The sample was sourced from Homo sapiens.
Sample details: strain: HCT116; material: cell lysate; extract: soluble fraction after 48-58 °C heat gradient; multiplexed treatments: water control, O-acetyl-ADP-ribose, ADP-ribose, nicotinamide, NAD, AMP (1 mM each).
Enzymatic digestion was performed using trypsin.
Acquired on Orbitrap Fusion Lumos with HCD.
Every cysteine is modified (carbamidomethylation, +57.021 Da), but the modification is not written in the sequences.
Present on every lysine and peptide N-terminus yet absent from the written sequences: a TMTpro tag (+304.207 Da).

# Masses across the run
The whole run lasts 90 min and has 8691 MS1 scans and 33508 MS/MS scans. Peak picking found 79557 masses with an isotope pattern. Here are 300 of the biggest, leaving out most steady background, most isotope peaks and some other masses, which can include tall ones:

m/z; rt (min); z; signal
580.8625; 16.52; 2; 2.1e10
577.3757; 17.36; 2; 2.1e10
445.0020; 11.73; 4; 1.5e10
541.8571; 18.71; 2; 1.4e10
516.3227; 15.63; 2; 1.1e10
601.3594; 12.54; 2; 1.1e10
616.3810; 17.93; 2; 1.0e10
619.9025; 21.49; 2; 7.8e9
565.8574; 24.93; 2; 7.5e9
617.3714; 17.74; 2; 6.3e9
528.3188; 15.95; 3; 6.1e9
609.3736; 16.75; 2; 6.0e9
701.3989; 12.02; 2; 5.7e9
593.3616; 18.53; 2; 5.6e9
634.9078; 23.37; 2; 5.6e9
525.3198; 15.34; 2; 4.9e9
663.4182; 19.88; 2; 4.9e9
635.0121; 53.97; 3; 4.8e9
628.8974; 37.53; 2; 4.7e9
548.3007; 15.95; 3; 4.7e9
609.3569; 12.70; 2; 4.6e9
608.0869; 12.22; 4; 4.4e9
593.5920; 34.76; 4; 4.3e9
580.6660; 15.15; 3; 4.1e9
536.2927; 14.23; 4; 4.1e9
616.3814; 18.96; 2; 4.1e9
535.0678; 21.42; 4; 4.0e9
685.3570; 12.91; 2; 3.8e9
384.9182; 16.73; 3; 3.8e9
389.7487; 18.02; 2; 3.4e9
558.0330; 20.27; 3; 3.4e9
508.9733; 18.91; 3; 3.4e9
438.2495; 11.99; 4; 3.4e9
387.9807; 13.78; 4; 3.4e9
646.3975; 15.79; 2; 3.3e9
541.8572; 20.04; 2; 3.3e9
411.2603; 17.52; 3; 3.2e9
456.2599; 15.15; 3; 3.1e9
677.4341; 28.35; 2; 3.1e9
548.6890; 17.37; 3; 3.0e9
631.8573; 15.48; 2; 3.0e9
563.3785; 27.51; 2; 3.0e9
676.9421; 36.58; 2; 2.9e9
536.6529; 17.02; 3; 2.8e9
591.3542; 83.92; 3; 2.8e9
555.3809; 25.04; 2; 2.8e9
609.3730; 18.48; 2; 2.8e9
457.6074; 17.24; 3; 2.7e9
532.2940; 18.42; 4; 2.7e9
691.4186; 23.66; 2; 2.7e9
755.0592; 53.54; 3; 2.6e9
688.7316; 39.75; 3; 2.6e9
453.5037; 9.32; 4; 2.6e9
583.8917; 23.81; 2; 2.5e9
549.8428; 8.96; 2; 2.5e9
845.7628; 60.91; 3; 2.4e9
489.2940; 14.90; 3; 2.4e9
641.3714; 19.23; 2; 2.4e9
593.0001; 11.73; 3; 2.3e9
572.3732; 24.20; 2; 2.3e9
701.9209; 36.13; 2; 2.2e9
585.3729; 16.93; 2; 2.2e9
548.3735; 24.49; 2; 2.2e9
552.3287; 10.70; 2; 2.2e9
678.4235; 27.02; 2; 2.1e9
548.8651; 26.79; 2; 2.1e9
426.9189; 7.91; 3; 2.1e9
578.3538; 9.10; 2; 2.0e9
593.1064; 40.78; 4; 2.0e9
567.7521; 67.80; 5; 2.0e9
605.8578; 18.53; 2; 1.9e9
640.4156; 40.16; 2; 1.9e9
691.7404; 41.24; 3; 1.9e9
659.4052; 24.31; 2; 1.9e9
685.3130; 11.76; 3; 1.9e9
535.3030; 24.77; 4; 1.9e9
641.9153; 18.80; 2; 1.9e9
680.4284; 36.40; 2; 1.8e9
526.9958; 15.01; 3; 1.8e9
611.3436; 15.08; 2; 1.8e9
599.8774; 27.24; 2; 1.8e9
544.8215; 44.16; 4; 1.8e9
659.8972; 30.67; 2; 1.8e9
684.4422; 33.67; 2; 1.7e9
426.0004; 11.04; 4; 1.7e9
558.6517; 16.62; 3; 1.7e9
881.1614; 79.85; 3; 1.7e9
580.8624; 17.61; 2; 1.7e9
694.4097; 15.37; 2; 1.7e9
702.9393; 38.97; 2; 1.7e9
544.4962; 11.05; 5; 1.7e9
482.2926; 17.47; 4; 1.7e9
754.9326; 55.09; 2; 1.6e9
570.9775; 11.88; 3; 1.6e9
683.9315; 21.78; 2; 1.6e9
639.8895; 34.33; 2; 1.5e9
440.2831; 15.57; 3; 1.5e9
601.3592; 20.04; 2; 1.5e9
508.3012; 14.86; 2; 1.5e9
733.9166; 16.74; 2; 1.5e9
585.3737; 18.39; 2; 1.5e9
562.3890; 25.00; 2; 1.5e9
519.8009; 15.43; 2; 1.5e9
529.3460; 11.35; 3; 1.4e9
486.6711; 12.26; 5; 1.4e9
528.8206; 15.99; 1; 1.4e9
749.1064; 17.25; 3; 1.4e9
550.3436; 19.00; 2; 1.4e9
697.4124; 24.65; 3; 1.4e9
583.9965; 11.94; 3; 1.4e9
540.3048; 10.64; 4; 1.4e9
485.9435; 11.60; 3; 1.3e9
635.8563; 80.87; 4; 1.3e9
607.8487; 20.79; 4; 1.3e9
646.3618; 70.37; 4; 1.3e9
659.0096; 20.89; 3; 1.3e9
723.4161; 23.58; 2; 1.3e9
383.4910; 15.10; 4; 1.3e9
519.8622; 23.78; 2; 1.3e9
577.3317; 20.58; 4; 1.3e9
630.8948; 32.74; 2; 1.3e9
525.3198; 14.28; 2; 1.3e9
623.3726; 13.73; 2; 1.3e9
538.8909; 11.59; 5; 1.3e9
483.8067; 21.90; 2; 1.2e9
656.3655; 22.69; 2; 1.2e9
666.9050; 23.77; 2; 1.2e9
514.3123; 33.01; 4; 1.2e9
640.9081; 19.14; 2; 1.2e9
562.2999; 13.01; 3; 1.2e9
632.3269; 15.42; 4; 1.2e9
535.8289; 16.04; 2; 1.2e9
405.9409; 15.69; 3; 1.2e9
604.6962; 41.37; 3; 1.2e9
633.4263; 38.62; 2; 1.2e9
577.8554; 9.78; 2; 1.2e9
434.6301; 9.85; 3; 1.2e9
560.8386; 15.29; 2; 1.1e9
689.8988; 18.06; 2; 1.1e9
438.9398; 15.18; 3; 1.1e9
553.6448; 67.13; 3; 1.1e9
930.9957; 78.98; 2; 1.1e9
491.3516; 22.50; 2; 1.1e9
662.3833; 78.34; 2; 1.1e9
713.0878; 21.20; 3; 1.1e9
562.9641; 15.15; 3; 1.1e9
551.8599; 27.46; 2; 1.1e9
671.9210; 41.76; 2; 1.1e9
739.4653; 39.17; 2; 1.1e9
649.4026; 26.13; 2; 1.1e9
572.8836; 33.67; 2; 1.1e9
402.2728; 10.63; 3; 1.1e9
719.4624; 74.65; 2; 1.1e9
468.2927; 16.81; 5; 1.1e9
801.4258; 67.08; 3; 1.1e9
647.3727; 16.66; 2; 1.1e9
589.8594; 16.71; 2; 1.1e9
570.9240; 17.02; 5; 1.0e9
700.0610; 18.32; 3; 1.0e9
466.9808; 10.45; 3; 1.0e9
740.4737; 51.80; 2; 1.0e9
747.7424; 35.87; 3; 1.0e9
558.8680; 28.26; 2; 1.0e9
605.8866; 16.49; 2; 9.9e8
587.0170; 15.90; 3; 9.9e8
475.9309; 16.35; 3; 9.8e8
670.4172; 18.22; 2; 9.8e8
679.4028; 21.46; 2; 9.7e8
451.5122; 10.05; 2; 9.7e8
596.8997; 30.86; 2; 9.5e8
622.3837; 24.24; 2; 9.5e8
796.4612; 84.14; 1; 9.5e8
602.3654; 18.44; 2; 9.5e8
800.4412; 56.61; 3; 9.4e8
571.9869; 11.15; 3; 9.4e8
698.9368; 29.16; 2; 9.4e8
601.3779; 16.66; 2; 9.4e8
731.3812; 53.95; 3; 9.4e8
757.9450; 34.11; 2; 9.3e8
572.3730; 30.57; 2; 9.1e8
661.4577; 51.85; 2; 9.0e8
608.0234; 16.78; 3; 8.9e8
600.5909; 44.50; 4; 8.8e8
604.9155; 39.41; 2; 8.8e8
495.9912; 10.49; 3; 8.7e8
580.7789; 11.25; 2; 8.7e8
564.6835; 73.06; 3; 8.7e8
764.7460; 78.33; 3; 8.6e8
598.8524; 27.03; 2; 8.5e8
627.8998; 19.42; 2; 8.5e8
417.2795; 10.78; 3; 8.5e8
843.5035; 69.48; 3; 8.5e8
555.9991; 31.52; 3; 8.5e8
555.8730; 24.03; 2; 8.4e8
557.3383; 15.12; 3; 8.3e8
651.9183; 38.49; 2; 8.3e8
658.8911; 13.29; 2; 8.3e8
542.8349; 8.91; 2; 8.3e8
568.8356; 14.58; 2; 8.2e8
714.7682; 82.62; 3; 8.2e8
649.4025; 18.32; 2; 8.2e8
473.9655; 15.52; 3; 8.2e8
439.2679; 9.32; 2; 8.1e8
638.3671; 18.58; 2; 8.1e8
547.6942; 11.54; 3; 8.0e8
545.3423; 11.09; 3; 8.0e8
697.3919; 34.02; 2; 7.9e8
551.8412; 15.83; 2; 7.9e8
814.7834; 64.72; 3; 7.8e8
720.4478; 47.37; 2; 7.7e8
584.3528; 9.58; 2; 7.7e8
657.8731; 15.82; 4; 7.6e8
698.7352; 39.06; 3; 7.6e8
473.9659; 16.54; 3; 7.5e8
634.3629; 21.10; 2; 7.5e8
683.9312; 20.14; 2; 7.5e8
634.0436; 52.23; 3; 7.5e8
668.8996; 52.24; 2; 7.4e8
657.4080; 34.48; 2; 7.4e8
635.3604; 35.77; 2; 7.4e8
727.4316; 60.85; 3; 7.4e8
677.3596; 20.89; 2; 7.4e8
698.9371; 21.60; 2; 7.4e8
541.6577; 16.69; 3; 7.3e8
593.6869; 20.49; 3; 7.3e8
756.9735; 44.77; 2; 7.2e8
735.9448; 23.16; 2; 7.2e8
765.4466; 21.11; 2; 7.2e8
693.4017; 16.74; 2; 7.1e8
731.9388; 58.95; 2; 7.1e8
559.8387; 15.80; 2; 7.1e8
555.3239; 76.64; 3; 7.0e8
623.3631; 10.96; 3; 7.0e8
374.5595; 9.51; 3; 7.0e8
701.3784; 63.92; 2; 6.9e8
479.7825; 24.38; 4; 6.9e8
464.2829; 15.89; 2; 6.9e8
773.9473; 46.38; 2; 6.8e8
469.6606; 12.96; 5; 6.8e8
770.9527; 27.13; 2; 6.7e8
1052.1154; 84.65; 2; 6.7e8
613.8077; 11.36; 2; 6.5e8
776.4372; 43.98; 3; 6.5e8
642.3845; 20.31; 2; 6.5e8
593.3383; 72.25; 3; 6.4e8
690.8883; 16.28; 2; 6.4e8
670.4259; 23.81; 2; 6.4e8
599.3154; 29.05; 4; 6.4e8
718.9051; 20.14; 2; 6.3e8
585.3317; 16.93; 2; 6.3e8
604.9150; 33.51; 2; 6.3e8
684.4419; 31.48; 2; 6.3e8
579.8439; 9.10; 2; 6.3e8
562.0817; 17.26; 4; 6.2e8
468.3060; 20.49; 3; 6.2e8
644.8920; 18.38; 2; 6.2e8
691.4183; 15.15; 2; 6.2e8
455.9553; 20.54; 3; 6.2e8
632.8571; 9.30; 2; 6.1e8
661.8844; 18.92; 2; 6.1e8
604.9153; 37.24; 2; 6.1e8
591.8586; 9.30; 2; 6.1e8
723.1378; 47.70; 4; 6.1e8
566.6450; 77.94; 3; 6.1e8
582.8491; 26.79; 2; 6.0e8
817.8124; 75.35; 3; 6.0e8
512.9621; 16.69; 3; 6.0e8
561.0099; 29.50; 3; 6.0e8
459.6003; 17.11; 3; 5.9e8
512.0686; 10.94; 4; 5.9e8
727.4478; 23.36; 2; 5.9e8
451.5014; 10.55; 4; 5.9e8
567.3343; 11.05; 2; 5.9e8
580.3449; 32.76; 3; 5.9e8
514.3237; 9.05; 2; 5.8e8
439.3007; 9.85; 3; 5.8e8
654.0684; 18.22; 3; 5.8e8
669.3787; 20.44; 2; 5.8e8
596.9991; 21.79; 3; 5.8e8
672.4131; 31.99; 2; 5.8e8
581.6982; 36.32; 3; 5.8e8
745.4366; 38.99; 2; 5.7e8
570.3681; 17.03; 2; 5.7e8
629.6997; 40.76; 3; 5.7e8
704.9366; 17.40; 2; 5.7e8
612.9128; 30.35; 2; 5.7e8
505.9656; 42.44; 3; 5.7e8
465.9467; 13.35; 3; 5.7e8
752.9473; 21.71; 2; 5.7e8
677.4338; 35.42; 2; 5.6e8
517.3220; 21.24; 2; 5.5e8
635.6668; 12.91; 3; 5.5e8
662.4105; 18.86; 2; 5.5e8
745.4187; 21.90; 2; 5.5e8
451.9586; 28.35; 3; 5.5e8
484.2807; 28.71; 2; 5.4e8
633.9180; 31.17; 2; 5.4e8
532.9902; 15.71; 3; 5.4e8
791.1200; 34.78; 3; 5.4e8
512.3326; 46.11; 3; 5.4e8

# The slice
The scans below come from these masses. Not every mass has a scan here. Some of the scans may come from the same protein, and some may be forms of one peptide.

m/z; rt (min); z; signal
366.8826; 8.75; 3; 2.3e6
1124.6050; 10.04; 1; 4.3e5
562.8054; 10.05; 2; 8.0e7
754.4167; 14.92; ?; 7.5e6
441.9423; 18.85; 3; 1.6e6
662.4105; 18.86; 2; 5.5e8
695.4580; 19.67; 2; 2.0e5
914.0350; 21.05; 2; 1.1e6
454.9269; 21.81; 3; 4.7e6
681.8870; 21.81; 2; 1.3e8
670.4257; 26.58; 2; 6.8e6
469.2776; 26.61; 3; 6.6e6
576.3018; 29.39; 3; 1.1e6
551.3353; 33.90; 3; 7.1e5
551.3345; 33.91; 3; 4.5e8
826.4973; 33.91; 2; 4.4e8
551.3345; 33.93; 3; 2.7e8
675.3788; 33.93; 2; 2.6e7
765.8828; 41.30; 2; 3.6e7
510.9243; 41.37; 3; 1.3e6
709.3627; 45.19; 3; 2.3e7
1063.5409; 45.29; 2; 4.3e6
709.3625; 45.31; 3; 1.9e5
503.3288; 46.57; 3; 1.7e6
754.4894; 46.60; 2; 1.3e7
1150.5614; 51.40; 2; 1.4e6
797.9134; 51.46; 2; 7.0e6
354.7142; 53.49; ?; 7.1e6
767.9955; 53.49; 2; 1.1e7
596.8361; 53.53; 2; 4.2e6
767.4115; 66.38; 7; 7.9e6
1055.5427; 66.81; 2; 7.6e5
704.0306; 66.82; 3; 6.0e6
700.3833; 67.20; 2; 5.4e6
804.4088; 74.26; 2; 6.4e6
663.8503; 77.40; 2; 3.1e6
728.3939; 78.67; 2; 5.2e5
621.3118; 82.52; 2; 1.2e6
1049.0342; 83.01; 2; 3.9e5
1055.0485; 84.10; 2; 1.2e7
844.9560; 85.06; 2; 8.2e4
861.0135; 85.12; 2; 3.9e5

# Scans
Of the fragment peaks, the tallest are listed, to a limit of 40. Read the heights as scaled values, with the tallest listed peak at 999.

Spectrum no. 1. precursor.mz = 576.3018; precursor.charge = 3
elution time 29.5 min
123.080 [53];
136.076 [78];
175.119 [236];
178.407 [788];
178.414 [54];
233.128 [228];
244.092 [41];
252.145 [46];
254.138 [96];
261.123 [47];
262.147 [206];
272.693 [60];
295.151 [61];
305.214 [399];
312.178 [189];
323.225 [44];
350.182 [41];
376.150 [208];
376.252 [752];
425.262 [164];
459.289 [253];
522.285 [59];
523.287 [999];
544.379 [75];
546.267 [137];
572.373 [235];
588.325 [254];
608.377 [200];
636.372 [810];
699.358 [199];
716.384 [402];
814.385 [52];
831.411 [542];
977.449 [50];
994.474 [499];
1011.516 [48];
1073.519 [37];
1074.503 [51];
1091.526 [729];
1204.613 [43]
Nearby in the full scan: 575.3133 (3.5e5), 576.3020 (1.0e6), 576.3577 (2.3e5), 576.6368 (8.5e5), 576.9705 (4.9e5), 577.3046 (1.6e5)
Plausible peptides:
1. AM[+15.9949]LPYDQYLHR, probability 99%
Source protein: Glucose-6-phosphate isomerase (GPI, P06744)
Peak assignments: {"Imm-Y": 136.076, "y1+": 175.119, "internal PY-CO": 233.128, "internal DQ": 244.092, "internal PY": 261.123, "y2-NH3+": 295.151, "cleaved tag": 305.214, "y2+": 312.178, "y5-NH3++": 350.182, "internal PYD": 376.150, "b1+": 376.252, "y3+": 425.262, "b2-CH4SO+": 459.289, "b2+": 523.287, "y8++": 546.267, "b3-CH4SO+": 572.373, "y4+": 588.325, "a3+": 608.377, "b3+": 636.372, "y5-NH3+": 699.358, "y5+": 716.384, "y6-NH3+": 814.385, "y6+": 831.411, "y7-NH3+": 977.449, "y7+": 994.474, "b6+": 1011.516, "y8-H2O+": 1073.519, "y8-NH3+": 1074.503, "y8+": 1091.526, "y9+": 1204.613}

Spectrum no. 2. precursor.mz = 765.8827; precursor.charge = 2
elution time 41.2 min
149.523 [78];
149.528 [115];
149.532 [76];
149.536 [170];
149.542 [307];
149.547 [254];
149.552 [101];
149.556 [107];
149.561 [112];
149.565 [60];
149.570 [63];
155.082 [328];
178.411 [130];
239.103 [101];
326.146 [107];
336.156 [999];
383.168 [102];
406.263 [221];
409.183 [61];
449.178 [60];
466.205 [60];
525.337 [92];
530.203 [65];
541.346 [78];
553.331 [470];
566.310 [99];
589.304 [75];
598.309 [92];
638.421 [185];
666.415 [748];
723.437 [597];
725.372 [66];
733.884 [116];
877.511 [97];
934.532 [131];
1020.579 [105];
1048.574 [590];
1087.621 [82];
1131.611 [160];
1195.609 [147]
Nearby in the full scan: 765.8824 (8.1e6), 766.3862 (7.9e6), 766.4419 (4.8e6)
Plausible peptides:
1. TFIGPGGNM[+15.9949]PGY, probability 99%
Source protein: Glycine--tRNA ligase (GARS1, P41250)
Peak assignments: {"internal GP": 155.082, "y2+": 239.103, "internal PGGN": 326.146, "y3+": 336.156, "b1+": 406.263, "a2+": 525.337, "b2+": 553.331, "a3+": 638.421, "b3+": 666.415, "b4+": 723.437, "parent-CH4SO++": 733.884, "b6+": 877.511, "b7+": 934.532, "a8+": 1020.579, "b8+": 1048.574, "b9-CH4SO+": 1131.611, "b9+": 1195.609}

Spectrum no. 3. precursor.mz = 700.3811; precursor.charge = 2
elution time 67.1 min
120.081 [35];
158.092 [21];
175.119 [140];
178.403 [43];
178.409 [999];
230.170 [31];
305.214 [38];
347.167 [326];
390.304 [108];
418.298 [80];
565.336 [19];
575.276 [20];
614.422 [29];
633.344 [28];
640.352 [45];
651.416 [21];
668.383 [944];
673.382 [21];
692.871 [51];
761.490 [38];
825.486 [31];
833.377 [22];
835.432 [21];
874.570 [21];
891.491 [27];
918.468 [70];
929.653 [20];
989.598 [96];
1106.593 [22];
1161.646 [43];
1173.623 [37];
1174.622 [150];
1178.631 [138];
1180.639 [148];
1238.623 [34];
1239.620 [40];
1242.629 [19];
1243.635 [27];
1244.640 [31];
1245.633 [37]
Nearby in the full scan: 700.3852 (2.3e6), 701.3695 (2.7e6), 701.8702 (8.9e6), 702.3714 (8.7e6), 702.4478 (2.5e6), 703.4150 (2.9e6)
Plausible peptides:
1. IM[+15.9949]LFIDGDR, probability 99%
Source protein: Xaa-Pro aminopeptidase 1 (XPNPEP1, Q9NQW7)
Peak assignments: {"Imm-F": 120.081, "y1-NH3+": 158.092, "y1+": 175.119, "cleaved tag": 305.214, "y3+": 347.167, "a1+": 390.304, "b1+": 418.298, "b2+": 565.336, "y5+": 575.276, "b3-CH4SO+": 614.422, "parent-CH4SO++": 668.383, "b4-CH4SO+": 761.490, "b4+": 825.486, "y7+": 835.432, "b5-CH4SO+": 874.570, "y8-CH4SO+": 918.468, "b6-CH4SO+": 989.598, "b8-CH4SO+": 1161.646}

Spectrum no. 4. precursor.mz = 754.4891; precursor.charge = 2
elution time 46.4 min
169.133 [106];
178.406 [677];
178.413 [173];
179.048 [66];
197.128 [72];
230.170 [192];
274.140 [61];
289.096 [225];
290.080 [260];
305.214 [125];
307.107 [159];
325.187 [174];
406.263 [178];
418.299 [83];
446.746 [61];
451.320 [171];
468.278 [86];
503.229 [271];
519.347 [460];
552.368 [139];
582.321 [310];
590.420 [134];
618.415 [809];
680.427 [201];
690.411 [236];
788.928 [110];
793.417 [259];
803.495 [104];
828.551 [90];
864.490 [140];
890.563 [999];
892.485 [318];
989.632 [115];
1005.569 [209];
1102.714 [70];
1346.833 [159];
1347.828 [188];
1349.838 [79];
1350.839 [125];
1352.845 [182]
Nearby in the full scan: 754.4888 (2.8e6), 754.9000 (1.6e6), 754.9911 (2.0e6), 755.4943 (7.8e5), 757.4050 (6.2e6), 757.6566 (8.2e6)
Plausible peptides:
1. TLVPIQTK, probability 99%
Source protein: Xaa-Pro aminopeptidase 1 (XPNPEP1, Q9NQW7)
Peak assignments: {"cleaved tag": 305.214, "b1+": 406.263, "y1+": 451.320, "b2+": 519.347, "y2+": 552.368, "a3+": 590.420, "b3+": 618.415, "y3+": 680.427, "b5+": 828.551, "y5+": 890.563, "y6+": 989.632, "y7+": 1102.714}

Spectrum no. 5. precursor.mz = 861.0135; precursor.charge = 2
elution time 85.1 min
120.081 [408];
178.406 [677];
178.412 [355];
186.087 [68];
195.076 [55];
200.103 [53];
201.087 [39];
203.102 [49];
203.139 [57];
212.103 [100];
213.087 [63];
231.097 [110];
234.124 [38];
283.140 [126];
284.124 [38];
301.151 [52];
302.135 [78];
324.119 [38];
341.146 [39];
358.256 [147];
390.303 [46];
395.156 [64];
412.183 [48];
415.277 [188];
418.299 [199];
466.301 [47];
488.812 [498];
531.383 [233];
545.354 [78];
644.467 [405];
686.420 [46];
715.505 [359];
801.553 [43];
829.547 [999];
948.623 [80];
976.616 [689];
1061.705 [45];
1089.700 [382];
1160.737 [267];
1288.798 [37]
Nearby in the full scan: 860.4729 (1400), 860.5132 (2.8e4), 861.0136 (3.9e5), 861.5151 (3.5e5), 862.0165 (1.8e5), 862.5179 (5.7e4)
Plausible peptides:
1. ILLANFLAQTEAL, probability 99%
Source protein: Glucose-6-phosphate isomerase (GPI, P06744)
Peak assignments: {"Imm-F": 120.081, "internal AN": 186.087, "internal AQ": 200.103, "internal EA": 201.087, "internal TE-CO": 203.102, "y2+": 203.139, "internal TE-H2O": 213.087, "internal TE": 231.097, "internal AQT-H2O": 283.140, "internal TEA-H2O": 284.124, "internal AQT": 301.151, "internal TEA": 302.135, "a1+": 390.303, "b1+": 418.299, "b2+": 531.383, "b3+": 644.467, "b4+": 715.505, "a5+": 801.553, "b5+": 829.547, "a6+": 948.623, "b6+": 976.616, "a7+": 1061.705, "b7+": 1089.700, "b8+": 1160.737, "b9+": 1288.798}

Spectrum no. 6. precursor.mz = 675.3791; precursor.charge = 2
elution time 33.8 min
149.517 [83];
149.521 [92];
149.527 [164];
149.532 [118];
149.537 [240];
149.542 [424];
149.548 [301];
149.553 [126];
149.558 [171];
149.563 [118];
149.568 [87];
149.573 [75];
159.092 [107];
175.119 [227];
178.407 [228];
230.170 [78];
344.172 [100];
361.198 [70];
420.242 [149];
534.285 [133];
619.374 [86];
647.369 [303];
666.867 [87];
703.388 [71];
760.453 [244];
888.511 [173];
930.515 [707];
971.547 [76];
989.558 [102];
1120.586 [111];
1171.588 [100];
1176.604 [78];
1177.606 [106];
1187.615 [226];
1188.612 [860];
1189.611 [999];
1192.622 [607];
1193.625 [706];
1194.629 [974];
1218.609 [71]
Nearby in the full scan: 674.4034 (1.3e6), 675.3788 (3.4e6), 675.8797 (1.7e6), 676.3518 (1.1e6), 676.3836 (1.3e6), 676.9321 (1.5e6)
Plausible peptides:
1. N[+0.9840]NIIQTWR, probability 99%
Source protein: Glycine--tRNA ligase (GARS1, P41250)
Peak assignments: {"Imm-W": 159.092, "y1+": 175.119, "y2-NH3+": 344.172, "y2+": 361.198, "b1+": 420.242, "b2+": 534.285, "a3+": 619.374, "b3+": 647.369, "parent-NH3++": 666.867, "y5+": 703.388, "b4+": 760.453, "b5+": 888.511, "y7+": 930.515, "b6-H2O+": 971.547, "b6+": 989.558}

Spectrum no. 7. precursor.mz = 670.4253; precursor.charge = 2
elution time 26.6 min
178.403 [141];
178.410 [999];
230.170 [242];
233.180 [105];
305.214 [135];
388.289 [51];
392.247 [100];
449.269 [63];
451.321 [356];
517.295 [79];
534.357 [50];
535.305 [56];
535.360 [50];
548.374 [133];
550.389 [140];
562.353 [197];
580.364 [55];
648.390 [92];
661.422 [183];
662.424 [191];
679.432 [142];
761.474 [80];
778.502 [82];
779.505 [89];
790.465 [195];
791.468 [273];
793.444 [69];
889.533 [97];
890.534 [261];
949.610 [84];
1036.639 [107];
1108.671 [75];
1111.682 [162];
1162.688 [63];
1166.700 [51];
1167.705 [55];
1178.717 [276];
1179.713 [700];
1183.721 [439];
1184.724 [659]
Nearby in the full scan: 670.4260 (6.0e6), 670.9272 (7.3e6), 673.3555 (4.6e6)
Plausible peptides:
1. SGLVEVK, probability 99%
Source protein: Anamorsin (CIAPIN1, Q6FI81)
Peak assignments: {"cleaved tag": 305.214, "b1+": 392.247, "b2+": 449.269, "y1+": 451.321, "a3+": 534.357, "y2+": 550.389, "b3+": 562.353, "b4+": 661.422, "y3+": 679.432, "y4-NH3+": 761.474, "y4+": 778.502, "b5+": 790.465, "b6+": 889.533}

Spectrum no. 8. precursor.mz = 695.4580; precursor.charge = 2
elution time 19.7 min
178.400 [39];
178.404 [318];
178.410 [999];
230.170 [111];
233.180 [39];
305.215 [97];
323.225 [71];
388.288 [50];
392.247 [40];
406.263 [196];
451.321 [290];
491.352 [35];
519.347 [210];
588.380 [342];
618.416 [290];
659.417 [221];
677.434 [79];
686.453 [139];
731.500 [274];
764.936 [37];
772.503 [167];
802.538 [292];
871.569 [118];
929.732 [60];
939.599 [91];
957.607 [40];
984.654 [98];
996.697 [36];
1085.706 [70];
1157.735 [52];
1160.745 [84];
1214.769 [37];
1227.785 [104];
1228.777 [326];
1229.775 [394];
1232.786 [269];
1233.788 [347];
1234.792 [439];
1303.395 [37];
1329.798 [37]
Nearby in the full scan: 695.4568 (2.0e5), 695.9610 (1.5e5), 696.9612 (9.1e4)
Plausible peptides:
1. TIVLAHK, probability 99%
Source protein: S-adenosylmethionine synthase isoform type-2 (MAT2A, P31153)
Peak assignments: {"cleaved tag": 305.215, "b1+": 406.263, "y1+": 451.321, "a2+": 491.352, "b2+": 519.347, "y2+": 588.380, "b3+": 618.416, "y3+": 659.417, "parent-H2O++": 686.453, "b4+": 731.500, "y4+": 772.503, "b5+": 802.538, "y5+": 871.569, "b6+": 939.599, "y6+": 984.654}

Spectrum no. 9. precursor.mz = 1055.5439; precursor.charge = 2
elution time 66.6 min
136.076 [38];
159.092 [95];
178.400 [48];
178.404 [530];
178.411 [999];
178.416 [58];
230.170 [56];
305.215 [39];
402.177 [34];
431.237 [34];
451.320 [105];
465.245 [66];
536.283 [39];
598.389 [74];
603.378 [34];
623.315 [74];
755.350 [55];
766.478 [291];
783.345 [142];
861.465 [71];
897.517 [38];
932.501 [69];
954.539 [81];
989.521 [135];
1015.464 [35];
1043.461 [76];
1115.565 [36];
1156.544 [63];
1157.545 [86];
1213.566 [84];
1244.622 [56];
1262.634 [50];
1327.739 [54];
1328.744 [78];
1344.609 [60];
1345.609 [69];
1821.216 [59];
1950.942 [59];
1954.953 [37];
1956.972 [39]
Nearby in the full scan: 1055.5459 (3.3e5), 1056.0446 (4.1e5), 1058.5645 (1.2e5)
Plausible peptides:
1. CASCPYLGMPAFK, probability 99%
Source protein: Anamorsin (CIAPIN1, Q6FI81)
Peak assignments: {"Imm-Y": 136.076, "cleaved tag": 305.215, "y1+": 451.320, "b1+": 465.245, "b2+": 536.283, "y2+": 598.389, "b3+": 623.315, "a4+": 755.350, "y4+": 766.478, "b4+": 783.345, "y5+": 897.517, "y6+": 954.539, "a6+": 1015.464, "b6+": 1043.461, "b7+": 1156.544, "b7+ isotope": 1157.545, "b8+": 1213.566, "y9+": 1327.739, "y9+ isotope": 1328.744, "b9+": 1344.609, "b9+ isotope": 1345.609}

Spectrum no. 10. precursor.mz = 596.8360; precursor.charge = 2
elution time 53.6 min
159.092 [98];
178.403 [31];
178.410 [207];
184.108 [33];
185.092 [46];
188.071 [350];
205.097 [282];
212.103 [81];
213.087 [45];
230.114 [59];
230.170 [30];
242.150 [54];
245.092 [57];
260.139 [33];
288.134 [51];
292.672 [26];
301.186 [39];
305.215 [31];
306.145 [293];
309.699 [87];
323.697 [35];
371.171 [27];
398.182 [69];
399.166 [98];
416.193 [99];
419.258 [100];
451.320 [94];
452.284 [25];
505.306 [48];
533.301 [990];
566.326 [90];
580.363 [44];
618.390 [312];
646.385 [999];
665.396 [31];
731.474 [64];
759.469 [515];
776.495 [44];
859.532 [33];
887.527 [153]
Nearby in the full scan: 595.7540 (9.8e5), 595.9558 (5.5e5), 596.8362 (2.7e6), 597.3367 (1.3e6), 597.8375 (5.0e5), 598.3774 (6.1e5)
Plausible peptides:
1. NNIIQTW, probability 99%
Source protein: Glycine--tRNA ligase (GARS1, P41250)
Peak assignments: {"Imm-W": 159.092, "y1+": 205.097, "internal QT-H2O": 212.103, "internal QT": 230.114, "internal IQ": 242.150, "y2-H2O+": 288.134, "cleaved tag": 305.215, "y2+": 306.145, "y3-H2O+": 416.193, "b1+": 419.258, "a2+": 505.306, "b2+": 533.301, "a3+": 618.390, "b3+": 646.385, "a4+": 731.474, "b4+": 759.469, "a5+": 859.532, "b5+": 887.527}

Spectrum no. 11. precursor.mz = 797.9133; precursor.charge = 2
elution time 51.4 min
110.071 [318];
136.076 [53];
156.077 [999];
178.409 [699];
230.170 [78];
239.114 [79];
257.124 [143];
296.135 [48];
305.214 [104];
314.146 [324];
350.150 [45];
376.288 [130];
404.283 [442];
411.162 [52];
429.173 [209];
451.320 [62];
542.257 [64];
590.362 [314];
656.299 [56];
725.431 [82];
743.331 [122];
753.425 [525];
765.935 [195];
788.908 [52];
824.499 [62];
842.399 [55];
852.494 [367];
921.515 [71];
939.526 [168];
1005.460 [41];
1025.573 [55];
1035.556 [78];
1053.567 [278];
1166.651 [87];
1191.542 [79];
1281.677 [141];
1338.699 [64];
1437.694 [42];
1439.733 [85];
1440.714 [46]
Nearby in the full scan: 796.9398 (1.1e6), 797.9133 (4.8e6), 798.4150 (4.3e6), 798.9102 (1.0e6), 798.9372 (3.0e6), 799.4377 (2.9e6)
Plausible peptides:
1. VWYVSNIDGTH, probability 99%
Source protein: Glucose-6-phosphate isomerase (GPI, P06744)
Peak assignments: {"Imm-H": 110.071, "Imm-Y": 136.076, "y1+": 156.077, "y2-H2O+": 239.114, "y2+": 257.124, "y3-H2O+": 296.135, "cleaved tag": 305.214, "y3+": 314.146, "internal WY": 350.150, "a1+": 376.288, "b1+": 404.283, "y4-H2O+": 411.162, "y4+": 429.173, "y5+": 542.257, "b2+": 590.362, "y6+": 656.299, "a3+": 725.431, "y7+": 743.331, "b3+": 753.425, "parent-H2O++": 788.908, "a4+": 824.499, "y8+": 842.399, "b4+": 852.494, "b5-H2O+": 921.515, "b5+": 939.526, "y9+": 1005.460, "a6+": 1025.573, "b6-H2O+": 1035.556, "b6+": 1053.567, "b7+": 1166.651, "y10+": 1191.542, "b8+": 1281.677, "b9+": 1338.699}

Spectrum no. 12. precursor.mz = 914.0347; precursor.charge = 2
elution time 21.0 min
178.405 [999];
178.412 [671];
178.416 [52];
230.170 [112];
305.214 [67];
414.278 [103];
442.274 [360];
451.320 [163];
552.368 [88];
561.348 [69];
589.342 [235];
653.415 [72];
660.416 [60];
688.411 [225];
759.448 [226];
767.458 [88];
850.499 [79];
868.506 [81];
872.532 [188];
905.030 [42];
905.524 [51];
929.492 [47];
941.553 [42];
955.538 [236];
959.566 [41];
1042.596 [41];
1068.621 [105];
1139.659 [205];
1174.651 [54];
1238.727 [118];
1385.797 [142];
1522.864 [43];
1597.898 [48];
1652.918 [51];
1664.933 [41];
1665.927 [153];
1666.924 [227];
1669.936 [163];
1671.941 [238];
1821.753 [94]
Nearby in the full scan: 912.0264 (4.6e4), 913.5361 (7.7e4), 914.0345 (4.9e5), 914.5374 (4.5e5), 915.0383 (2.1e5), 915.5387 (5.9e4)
Plausible peptides:
1. HFVALSTNTTK, probability 99%
Source protein: Glucose-6-phosphate isomerase (GPI, P06744)
Peak assignments: {"cleaved tag": 305.214, "a1+": 414.278, "b1+": 442.274, "y1+": 451.320, "y2+": 552.368, "a2+": 561.348, "b2+": 589.342, "y3+": 653.415, "a3+": 660.416, "b3+": 688.411, "b4+": 759.448, "y4+": 767.458, "y5-H2O+": 850.499, "y5+": 868.506, "b5+": 872.532, "parent-H2O++": 905.030, "parent-NH3++": 905.524, "b6-H2O+": 941.553, "y6+": 955.538, "b6+": 959.566, "b7-H2O+": 1042.596, "y7+": 1068.621, "y8+": 1139.659, "b8+": 1174.651, "y9+": 1238.727, "y10+": 1385.797}

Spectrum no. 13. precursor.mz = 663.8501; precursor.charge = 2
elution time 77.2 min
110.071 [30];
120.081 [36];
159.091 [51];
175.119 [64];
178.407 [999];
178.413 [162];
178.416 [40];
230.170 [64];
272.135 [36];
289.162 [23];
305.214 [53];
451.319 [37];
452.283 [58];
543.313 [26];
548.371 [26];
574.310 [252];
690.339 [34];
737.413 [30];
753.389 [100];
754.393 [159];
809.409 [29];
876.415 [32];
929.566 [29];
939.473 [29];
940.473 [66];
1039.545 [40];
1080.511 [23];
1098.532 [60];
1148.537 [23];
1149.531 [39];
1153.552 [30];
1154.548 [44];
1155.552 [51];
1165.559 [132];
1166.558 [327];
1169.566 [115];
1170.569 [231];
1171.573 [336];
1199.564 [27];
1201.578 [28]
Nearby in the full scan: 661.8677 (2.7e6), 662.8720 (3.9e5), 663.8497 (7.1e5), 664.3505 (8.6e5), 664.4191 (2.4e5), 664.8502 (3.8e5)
Plausible peptides:
1. FWDWVGGR, probability 98%
Source protein: Glucose-6-phosphate isomerase (GPI, P06744)
Peak assignments: {"Imm-F": 120.081, "Imm-W": 159.091, "y1+": 175.119, "y3-NH3+": 272.135, "y3+": 289.162, "cleaved tag": 305.214, "b1+": 452.283, "y5+": 574.310, "b3+": 753.389, "b4+": 939.473}

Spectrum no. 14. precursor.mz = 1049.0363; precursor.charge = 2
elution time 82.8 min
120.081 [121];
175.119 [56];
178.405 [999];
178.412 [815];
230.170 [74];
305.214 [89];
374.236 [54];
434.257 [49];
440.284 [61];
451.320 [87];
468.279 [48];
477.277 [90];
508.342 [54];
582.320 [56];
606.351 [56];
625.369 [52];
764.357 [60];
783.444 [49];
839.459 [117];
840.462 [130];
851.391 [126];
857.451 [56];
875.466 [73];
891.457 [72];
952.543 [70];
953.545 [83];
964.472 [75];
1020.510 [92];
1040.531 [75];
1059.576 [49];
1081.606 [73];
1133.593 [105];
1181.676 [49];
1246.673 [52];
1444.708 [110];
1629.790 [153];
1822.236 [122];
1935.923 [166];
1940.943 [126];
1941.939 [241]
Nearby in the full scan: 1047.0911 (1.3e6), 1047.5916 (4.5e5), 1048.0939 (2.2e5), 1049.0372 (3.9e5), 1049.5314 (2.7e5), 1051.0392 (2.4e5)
Plausible peptides:
1. YGQGFYLISPSEFER, probability 99%
Source protein: LLGL scribble cell polarity complex component 2 (LLGL2, Q6P1M3)
Peak assignments: {"Imm-F": 120.081, "y1+": 175.119, "cleaved tag": 305.214, "a1+": 440.284, "b1+": 468.279, "a3+": 625.369, "y6+": 764.357, "y7+": 851.391, "b5+": 857.451, "y8+": 964.472, "b6+": 1020.510, "parent-NH3++": 1040.531, "b7+": 1133.593, "b8+": 1246.673, "y12+": 1444.708, "y14+": 1629.790}

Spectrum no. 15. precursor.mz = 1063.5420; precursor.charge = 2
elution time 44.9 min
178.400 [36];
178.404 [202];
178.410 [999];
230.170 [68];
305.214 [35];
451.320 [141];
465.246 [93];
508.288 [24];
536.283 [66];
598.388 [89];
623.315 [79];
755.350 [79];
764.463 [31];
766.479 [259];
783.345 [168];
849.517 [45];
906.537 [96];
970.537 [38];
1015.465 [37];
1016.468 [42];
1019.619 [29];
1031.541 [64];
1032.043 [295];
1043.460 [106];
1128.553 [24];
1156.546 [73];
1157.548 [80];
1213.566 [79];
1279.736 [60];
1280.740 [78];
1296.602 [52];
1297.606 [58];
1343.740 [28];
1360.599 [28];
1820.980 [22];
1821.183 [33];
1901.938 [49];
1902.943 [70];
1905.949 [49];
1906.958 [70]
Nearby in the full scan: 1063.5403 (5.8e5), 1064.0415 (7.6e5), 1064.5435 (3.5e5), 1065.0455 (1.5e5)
Against scan 9, this peptide measures about 16.00 Da heavier. The peaks in common include scan 9's b3+, b4+, b6+, b7+, b8+, y1+, y2+ and y4+. Shifted by that mass: scan 9's b9+ to 1360.599, y6+ to 970.537, y9+ to 1343.740.
Plausible peptides:
1. CASCPYLGM[+15.9949]PAFK, probability 99%
Source protein: Anamorsin (CIAPIN1, Q6FI81)
Peak assignments: {"cleaved tag": 305.214, "y1+": 451.320, "b1+": 465.246, "a2+": 508.288, "b2+": 536.283, "y2+": 598.388, "b3+": 623.315, "a4+": 755.350, "y4+": 766.479, "b4+": 783.345, "y5-CH4SO+": 849.517, "y6-CH4SO+": 906.537, "y6+": 970.537, "a6+": 1015.465, "a6+ isotope": 1016.468, "y7-CH4SO+": 1019.619, "parent-CH4SO++": 1031.541, "b6+": 1043.460, "a7+": 1128.553, "b7+": 1156.546, "b7+ isotope": 1157.548, "b8+": 1213.566, "y9-CH4SO+": 1279.736, "y9-CH4SO+ isotope": 1280.740, "b9-CH4SO+": 1296.602, "b9-CH4SO+ isotope": 1297.606, "y9+": 1343.740, "b9+": 1360.599}

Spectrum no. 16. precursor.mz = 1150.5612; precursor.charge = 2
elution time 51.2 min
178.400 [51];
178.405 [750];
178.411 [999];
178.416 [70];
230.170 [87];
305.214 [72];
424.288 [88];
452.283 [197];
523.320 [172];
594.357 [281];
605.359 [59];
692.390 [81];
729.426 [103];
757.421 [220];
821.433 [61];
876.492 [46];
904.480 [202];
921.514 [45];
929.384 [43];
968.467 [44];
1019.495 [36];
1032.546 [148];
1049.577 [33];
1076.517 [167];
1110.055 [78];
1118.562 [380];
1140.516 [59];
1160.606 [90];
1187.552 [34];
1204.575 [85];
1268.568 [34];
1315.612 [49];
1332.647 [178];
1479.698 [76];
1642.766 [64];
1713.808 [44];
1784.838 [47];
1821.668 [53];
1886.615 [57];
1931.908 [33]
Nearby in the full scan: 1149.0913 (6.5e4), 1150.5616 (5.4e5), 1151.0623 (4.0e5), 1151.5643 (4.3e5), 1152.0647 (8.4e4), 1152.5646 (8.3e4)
Plausible peptides:
1. FAAYFQQGDM[+15.9949]ESN[-17.0265]GK, probability 75%
Source protein: Glucose-6-phosphate isomerase (GPI, P06744), if the peptide is right
Peak assignments: {"cleaved tag": 305.214, "a1+": 424.288, "b1+": 452.283, "b2+": 523.320, "b3+": 594.357, "y3+": 605.359, "y4+": 692.390, "a4+": 729.426, "b4+": 757.421, "y5+": 821.433, "a5+": 876.492, "b5+": 904.480, "y6+": 968.467, "y7-CH4SO+": 1019.495, "b6+": 1032.546, "y8-CH4SO+": 1076.517, "parent-CH4SO++": 1118.562, "y8+": 1140.516, "b7+": 1160.606, "y9-CH4SO+": 1204.575, "y9+": 1268.568, "b9+": 1332.647, "b10+": 1479.698, "y12-CH4SO+": 1642.766, "y13-CH4SO+": 1713.808, "y14-CH4SO+": 1784.838}

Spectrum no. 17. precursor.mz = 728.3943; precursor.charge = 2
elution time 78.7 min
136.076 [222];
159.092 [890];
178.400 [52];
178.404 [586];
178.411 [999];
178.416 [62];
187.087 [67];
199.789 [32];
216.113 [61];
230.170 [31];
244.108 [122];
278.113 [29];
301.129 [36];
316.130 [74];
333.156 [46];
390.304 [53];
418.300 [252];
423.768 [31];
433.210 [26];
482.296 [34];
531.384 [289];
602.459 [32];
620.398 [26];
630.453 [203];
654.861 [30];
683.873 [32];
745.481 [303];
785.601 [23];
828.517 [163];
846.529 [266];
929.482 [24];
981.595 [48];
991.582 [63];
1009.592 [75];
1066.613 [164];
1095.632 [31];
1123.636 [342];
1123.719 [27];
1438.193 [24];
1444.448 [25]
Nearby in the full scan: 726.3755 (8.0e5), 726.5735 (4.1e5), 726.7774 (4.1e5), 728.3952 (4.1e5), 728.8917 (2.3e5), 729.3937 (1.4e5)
Plausible peptides:
1. IIVDTYGGWGA, probability 99%
Source protein: S-adenosylmethionine synthase isoform type-2 (MAT2A, P31153) (or a close relative)
Peak assignments: {"Imm-Y": 136.076, "Imm-W": 159.092, "internal GW-CO": 216.113, "internal GW": 244.108, "internal YGG": 278.113, "internal GGW": 301.129, "y3+": 333.156, "a1+": 390.304, "b1+": 418.300, "b2+": 531.384, "a3+": 602.459, "b3+": 630.453, "b4+": 745.481, "b5-H2O+": 828.517, "b5+": 846.529, "a6+": 981.595, "b6-H2O+": 991.582, "b6+": 1009.592, "b7+": 1066.613, "b8+": 1123.636}

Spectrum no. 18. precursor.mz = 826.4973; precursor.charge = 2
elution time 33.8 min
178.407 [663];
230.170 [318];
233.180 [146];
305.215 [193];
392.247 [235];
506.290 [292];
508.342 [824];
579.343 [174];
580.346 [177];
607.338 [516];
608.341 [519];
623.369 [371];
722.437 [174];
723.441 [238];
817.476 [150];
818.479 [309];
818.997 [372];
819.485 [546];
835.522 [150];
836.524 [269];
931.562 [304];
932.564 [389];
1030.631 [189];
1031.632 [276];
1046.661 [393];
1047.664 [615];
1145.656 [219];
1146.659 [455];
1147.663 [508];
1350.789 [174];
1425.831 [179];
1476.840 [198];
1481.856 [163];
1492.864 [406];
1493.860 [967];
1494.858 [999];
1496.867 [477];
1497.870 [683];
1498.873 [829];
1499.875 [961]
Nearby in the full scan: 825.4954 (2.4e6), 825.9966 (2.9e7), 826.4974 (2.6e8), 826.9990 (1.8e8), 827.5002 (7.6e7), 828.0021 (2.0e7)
Plausible peptides:
1. SNTPILVDGK, probability 99%
Source protein: Glucose-6-phosphate isomerase (GPI, P06744)
Peak assignments: {"cleaved tag": 305.215, "b1+": 392.247, "b2+": 506.290, "y2+": 508.342, "a3+": 579.343, "b3+": 607.338, "y3+": 623.369, "y4+": 722.437, "b5+": 817.476, "y5+": 835.522}

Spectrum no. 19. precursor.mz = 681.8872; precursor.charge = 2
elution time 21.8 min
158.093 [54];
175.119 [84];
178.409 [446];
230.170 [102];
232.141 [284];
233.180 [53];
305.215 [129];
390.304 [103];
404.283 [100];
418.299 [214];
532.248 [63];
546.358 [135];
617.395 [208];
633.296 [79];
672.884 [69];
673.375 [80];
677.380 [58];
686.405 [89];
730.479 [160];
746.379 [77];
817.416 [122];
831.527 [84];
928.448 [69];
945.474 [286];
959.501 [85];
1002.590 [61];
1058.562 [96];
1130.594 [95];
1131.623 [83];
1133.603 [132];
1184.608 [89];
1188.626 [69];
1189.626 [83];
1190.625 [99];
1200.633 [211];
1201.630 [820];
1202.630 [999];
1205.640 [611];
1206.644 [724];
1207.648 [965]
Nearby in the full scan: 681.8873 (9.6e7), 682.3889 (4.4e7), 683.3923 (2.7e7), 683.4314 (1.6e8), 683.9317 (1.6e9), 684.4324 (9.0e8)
Plausible peptides:
1. LQALTGNEGR, probability 99%
Source protein: Anamorsin (CIAPIN1, Q6FI81)
Peak assignments: {"y1-NH3+": 158.093, "y1+": 175.119, "y2+": 232.141, "cleaved tag": 305.215, "a1+": 390.304, "b1+": 418.299, "y5+": 532.248, "b2+": 546.358, "b3+": 617.395, "y6+": 633.296, "parent-H2O++": 672.884, "parent-NH3++": 673.375, "b4+": 730.479, "y7+": 746.379, "y8+": 817.416, "b5+": 831.527, "y9-NH3+": 928.448, "y9+": 945.474, "b7+": 1002.590, "b8+": 1131.623}

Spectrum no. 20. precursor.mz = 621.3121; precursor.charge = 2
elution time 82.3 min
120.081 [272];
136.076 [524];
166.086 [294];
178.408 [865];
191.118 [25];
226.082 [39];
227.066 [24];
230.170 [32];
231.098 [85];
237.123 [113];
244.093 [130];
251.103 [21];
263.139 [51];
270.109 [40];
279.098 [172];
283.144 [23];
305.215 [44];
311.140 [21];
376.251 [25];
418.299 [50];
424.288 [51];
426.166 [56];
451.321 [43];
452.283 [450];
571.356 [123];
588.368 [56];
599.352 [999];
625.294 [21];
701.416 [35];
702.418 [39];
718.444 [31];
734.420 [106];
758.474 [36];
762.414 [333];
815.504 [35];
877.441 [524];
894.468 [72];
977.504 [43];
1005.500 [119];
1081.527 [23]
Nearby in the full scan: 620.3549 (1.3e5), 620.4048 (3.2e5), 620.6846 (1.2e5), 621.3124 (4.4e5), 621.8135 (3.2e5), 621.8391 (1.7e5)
Plausible peptides:
1. FFYDQAF, probability 98%
Source protein: Glycine--tRNA ligase (GARS1, P41250)
Peak assignments: {"Imm-F": 120.081, "Imm-Y": 136.076, "y1+": 166.086, "y2+": 237.123, "internal DQ": 244.093, "internal YD-CO": 251.103, "internal YD": 279.098, "internal FY-CO": 283.144, "cleaved tag": 305.215, "internal FY": 311.140, "a1+": 424.288, "internal FYD": 426.166, "b1+": 452.283, "a2+": 571.356, "b2+": 599.352, "a3+": 734.420, "b3+": 762.414, "b4+": 877.441, "a5+": 977.504, "b5+": 1005.500}

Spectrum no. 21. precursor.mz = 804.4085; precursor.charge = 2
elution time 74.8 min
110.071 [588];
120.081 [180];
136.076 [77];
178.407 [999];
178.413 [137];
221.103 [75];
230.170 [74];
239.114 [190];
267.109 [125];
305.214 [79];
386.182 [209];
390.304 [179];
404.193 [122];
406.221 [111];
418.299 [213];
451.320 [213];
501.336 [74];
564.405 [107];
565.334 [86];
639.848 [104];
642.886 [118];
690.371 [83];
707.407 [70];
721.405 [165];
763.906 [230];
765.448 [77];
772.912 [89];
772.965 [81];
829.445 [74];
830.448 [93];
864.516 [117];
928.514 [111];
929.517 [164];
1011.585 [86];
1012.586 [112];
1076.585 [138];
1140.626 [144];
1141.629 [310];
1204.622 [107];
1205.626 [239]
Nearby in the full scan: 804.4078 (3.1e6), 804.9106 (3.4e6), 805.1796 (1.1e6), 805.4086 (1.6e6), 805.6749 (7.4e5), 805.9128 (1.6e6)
Plausible peptides:
1. IM[+15.9949]YTVFEHTF, probability 99%
Source protein: Glycine--tRNA ligase (GARS1, P41250)
Peak assignments: {"Imm-H": 110.071, "Imm-F": 120.081, "Imm-Y": 136.076, "cleaved tag": 305.214, "y3-H2O+": 386.182, "a1+": 390.304, "y3+": 404.193, "b1+": 418.299, "b2-CH4SO+": 501.336, "b2+": 565.334, "b4-CH4SO+": 765.448, "b4+": 829.445, "b5-CH4SO+": 864.516, "b5+": 928.514, "b6-CH4SO+": 1011.585, "b7-CH4SO+": 1140.626, "b7+": 1204.622}

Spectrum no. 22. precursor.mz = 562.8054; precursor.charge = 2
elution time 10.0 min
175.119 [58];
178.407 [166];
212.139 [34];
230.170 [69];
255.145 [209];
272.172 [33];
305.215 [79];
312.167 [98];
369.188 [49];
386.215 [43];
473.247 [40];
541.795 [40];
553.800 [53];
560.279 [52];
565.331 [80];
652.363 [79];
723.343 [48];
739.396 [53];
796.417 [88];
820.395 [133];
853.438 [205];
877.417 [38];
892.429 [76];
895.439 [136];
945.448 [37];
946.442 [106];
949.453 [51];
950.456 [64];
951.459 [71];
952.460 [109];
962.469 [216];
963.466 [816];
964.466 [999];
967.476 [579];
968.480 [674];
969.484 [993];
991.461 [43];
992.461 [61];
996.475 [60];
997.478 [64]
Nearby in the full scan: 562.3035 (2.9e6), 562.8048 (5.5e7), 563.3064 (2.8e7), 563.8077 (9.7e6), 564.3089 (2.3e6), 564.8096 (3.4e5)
Plausible peptides:
1. PYSSGGPR, probability 99%
Source protein: Glucose-6-phosphate isomerase (GPI, P06744)
Peak assignments: {"y1+": 175.119, "y2-NH3+": 255.145, "y2+": 272.172, "cleaved tag": 305.215, "y3-NH3+": 312.167, "y4-NH3+": 369.188, "y4+": 386.215, "y5+": 473.247, "parent-H2O++": 553.800, "y6+": 560.279, "b2+": 565.331, "b3+": 652.363, "y7+": 723.343, "b4+": 739.396, "b5+": 796.417, "b6+": 853.438}

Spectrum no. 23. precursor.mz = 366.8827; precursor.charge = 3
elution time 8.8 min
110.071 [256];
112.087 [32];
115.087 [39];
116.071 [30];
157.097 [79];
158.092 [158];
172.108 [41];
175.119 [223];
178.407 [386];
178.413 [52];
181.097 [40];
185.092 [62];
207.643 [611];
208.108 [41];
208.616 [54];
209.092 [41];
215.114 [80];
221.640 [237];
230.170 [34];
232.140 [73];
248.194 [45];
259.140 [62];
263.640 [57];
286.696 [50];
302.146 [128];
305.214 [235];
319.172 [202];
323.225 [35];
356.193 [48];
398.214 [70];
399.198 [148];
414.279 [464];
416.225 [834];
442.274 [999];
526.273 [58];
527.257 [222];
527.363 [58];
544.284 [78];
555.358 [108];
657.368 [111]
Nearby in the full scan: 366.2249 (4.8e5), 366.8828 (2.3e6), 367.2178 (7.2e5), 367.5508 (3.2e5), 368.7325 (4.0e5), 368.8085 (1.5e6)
Plausible peptides:
1. HLQPSGR, probability 99%
Source protein: S-adenosylmethionine synthase isoform type-2 (MAT2A, P31153) (or a close relative)
Peak assignments: {"Imm-H": 110.071, "Imm-R-NH3": 112.087, "internal PS-CO": 157.097, "y1-NH3+": 158.092, "y1+": 175.119, "internal PS": 185.092, "y4++": 208.616, "y2-NH3+": 215.114, "b1++": 221.640, "y2+": 232.140, "y5-H2O++": 263.640, "y3-NH3+": 302.146, "cleaved tag": 305.214, "y3+": 319.172, "y4-H2O+": 398.214, "y4-NH3+": 399.198, "a1+": 414.279, "y4+": 416.225, "b1+": 442.274, "y5-H2O+": 526.273, "y5-NH3+": 527.257, "a2+": 527.363, "y5+": 544.284, "b2+": 555.358, "y6+": 657.368}

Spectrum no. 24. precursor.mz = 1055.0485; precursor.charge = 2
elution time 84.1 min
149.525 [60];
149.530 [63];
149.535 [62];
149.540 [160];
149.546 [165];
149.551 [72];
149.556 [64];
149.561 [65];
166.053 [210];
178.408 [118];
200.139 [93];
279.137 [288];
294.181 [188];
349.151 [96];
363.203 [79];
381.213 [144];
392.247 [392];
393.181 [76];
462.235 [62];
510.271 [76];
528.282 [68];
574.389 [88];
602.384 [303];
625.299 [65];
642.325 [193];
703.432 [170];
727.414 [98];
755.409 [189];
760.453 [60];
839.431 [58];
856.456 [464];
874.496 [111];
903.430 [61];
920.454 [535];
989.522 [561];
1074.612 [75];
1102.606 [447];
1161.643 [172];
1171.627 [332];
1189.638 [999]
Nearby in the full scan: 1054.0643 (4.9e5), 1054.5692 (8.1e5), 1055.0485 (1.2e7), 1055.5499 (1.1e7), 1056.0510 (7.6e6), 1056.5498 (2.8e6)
Plausible peptides:
1. SPITGNDLSPPVSFNLM[+15.9949], probability 99%
Source protein: Glycine--tRNA ligase (GARS1, P41250)
Peak assignments: {"y1+": 166.053, "y2+": 279.137, "internal PPV": 294.181, "internal SFN": 349.151, "internal SPPV": 381.213, "b1+": 392.247, "y3+": 393.181, "internal SFNL": 462.235, "internal PPVSF": 528.282, "a3+": 574.389, "b3+": 602.384, "internal PPVSFN": 642.325, "b4+": 703.432, "b5+": 760.453, "y8-CH4SO+": 856.456, "b6+": 874.496, "y8-NH3+": 903.430, "y8+": 920.454, "b7+": 989.522, "a8+": 1074.612, "b8+": 1102.606, "a9+": 1161.643, "b9-H2O+": 1171.627, "b9+": 1189.638}

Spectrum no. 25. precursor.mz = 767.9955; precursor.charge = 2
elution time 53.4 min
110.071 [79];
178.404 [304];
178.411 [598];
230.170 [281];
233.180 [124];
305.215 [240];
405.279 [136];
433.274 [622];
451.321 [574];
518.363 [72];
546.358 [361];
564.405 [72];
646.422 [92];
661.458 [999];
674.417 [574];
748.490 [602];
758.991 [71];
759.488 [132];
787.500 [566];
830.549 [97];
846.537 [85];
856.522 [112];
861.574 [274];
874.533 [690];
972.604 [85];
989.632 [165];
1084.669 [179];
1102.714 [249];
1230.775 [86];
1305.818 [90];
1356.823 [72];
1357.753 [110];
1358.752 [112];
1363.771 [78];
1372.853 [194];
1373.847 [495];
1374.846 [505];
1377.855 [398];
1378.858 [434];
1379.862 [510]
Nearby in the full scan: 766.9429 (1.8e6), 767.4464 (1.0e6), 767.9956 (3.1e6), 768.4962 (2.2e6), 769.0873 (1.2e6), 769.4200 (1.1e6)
Plausible peptides:
1. QLQLSPLK, probability 99%
Source protein: Ribonucleoside-diphosphate reductase subunit M2 (RRM2, P31350)
Peak assignments: {"cleaved tag": 305.215, "a1+": 405.279, "b1+": 433.274, "y1+": 451.321, "a2+": 518.363, "b2+": 546.358, "y2+": 564.405, "a3+": 646.422, "y3+": 661.458, "b3+": 674.417, "y4+": 748.490, "parent-H2O++": 758.991, "parent-NH3++": 759.488, "b4+": 787.500, "a5+": 846.537, "b5-H2O+": 856.522, "y5+": 861.574, "b5+": 874.533, "y6-NH3+": 972.604, "y6+": 989.632, "b7+": 1084.669, "y7+": 1102.714}

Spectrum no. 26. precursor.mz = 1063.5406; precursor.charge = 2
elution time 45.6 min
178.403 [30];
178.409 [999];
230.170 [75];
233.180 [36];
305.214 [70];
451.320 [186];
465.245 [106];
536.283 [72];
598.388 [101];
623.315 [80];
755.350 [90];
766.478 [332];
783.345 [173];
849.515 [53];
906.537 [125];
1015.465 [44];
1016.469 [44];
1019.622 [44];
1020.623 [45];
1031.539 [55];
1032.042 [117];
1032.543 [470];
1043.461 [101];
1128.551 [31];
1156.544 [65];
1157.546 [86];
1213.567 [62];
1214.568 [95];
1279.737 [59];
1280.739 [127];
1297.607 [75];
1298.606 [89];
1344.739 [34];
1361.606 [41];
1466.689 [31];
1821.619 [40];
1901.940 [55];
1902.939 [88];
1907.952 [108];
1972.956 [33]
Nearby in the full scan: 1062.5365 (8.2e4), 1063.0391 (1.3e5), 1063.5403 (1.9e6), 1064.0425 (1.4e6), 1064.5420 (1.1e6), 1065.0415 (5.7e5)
The same precursor as scan 15. Shared peaks include scan 15's b3+, b4+, b6+, b7+, b8+, y1+, y2+ and y4+.
Plausible peptides:
1. CASCPYLGM[+15.9949]PAFK, probability 99%
Source protein: Anamorsin (CIAPIN1, Q6FI81)
Peak assignments: {"cleaved tag": 305.214, "y1+": 451.320, "b1+": 465.245, "b2+": 536.283, "y2+": 598.388, "b3+": 623.315, "a4+": 755.350, "y4+": 766.478, "b4+": 783.345, "y5-CH4SO+": 849.515, "y6-CH4SO+": 906.537, "a6+": 1015.465, "a6+ isotope": 1016.469, "y7-CH4SO+": 1019.622, "y7-CH4SO+ isotope": 1020.623, "parent-CH4SO++": 1031.539, "parent-CH4SO++ isotope": 1032.042, "b6+": 1043.461, "a7+": 1128.551, "b7+": 1156.544, "b7+ isotope": 1157.546, "b8+": 1213.567, "y9-CH4SO+": 1279.737}

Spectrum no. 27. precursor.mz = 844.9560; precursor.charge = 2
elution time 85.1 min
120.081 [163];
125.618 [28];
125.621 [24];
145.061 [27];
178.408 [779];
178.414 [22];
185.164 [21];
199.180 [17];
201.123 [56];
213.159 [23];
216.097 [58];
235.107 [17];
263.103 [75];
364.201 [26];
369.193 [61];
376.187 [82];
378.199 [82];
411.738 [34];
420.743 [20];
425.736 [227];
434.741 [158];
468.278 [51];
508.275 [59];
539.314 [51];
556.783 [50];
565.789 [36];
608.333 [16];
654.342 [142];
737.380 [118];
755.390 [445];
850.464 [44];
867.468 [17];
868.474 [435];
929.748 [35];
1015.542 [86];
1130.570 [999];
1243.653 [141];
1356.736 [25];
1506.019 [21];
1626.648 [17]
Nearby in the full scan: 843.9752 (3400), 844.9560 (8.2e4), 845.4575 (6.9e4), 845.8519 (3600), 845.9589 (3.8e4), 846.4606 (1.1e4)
Plausible peptides:
1. YADTLFDILVAGS, probability 99%
Source protein: eIF5-mimic protein 1 (BZW2, Q9Y6E2)
Peak assignments: {"Imm-F": 120.081, "y2-H2O+": 145.061, "internal LV-CO": 185.164, "internal LV": 213.159, "y3-H2O+": 216.097, "internal FD-CO": 235.107, "internal FD": 263.103, "internal LFD": 376.187, "b1+": 468.278, "b2+": 539.314, "b3+": 654.342, "b4-H2O+": 737.380, "b4+": 755.390, "b5-H2O+": 850.464, "b5+": 868.474, "b6+": 1015.542, "b7+": 1130.570, "b8+": 1243.653, "b9+": 1356.736}

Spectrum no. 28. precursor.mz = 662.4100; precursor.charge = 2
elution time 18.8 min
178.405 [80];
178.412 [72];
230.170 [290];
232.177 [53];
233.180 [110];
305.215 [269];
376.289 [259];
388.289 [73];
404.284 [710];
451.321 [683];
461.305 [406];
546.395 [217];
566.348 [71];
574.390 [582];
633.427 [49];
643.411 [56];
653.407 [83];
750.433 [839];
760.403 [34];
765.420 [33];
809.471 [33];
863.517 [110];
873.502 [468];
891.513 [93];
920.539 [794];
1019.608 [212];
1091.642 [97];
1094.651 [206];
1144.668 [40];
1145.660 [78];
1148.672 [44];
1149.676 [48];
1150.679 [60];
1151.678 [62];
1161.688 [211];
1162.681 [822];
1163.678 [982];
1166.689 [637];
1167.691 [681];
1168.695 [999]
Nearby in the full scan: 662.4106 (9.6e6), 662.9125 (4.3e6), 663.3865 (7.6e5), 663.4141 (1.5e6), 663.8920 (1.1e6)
Plausible peptides:
1. VGISPDK, probability 90%
Source protein: Glycine--tRNA ligase (GARS1, P41250)
Peak assignments: {"cleaved tag": 305.215, "a1+": 376.289, "b1+": 404.284, "y1+": 451.321, "b2+": 461.305, "a3+": 546.395, "y2+": 566.348, "b3+": 574.390, "b4-H2O+": 643.411, "parent-H2O++": 653.407, "y4+": 750.433, "y5+": 863.517, "b6+": 873.502, "y6+": 920.539}

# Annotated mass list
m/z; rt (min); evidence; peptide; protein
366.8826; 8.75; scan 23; HLQPSGR; MAT2A (or a close relative)
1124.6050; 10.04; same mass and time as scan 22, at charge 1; PYSSGGPR; GPI
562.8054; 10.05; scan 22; PYSSGGPR; GPI
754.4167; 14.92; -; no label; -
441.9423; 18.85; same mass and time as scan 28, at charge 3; VGISPDK; GARS1
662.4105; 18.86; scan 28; VGISPDK; GARS1
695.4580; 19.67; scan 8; TIVLAHK; MAT2A
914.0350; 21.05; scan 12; HFVALSTNTTK; GPI
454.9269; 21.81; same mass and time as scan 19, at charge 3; LQALTGNEGR; CIAPIN1
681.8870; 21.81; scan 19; LQALTGNEGR; CIAPIN1
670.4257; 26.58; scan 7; SGLVEVK; CIAPIN1
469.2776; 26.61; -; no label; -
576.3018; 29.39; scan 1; AM[+15.9949]LPYDQYLHR; GPI
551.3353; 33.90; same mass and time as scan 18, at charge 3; SNTPILVDGK; GPI
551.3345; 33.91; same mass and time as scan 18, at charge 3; SNTPILVDGK; GPI
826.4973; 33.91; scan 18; SNTPILVDGK; GPI
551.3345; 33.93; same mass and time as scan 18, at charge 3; SNTPILVDGK; GPI
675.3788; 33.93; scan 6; N[+0.9840]NIIQTWR; GARS1
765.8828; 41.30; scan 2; TFIGPGGNM[+15.9949]PGY; GARS1
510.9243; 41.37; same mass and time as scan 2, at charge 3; TFIGPGGNM[+15.9949]PGY; GARS1
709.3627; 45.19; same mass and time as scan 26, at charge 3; CASCPYLGM[+15.9949]PAFK; CIAPIN1
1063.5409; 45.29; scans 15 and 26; CASCPYLGM[+15.9949]PAFK; CIAPIN1
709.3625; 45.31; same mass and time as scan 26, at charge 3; CASCPYLGM[+15.9949]PAFK; CIAPIN1
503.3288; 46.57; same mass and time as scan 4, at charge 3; TLVPIQTK; XPNPEP1
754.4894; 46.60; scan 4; TLVPIQTK; XPNPEP1
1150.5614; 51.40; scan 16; FAAYFQQGDM[+15.9949]ESN[-17.0265]GK (uncertain); GPI, if the peptide is right
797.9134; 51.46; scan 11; VWYVSNIDGTH; GPI
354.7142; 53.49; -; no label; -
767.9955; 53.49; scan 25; QLQLSPLK; RRM2
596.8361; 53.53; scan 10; NNIIQTW; GARS1
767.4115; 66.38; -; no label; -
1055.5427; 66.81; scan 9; CASCPYLGMPAFK; CIAPIN1
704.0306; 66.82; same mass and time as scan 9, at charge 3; CASCPYLGMPAFK; CIAPIN1
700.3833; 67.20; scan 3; IM[+15.9949]LFIDGDR; XPNPEP1
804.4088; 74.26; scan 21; IM[+15.9949]YTVFEHTF; GARS1
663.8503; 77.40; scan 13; FWDWVGGR; GPI
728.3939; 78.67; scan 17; IIVDTYGGWGA; MAT2A (or a close relative)
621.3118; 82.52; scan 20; FFYDQAF; GARS1
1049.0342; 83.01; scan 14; YGQGFYLISPSEFER; LLGL2
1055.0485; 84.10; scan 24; SPITGNDLSPPVSFNLM[+15.9949]; GARS1
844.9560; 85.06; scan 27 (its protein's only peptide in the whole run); YADTLFDILVAGS; BZW2 (rests on one peptide)
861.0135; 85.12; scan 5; ILLANFLAQTEAL; GPI

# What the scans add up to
- Scans 1, 5, 11, 12, 13, 18 and 22: 7 peptides of Glucose-6-phosphate isomerase (GPI, P06744). These scans cover residues 107-116, 173-191, 242-252, 266-273, 337-347 and 424-436 of its 558 residues. Scan 16 may belong here too.
- Scans 2, 6, 10, 20, 21, 24 and 28: 7 peptides of Glycine--tRNA ligase (GARS1, P41250). These scans cover residues 132-138, 159-166, 265-281, 284-295, 420-426 and 584-593 of its 739 residues.
- Scans 3 and 4: 2 peptides of Xaa-Pro aminopeptidase 1 (XPNPEP1, Q9NQW7). These scans cover residues 233-241 and 563-570 of its 623 residues.
- Scans 7, 9, 15, 19 and 26: 3 peptides of Anamorsin (CIAPIN1, Q6FI81). These scans cover residues 32-41, 122-128 and 285-297 of its 312 residues.
- Scans 8, 17 and 23: 3 peptides of S-adenosylmethionine synthase isoform type-2 (MAT2A, P31153). These scans cover residues 153-159, 243-249 and 266-276 of its 395 residues. 2 of the peptides could also come from a close relative.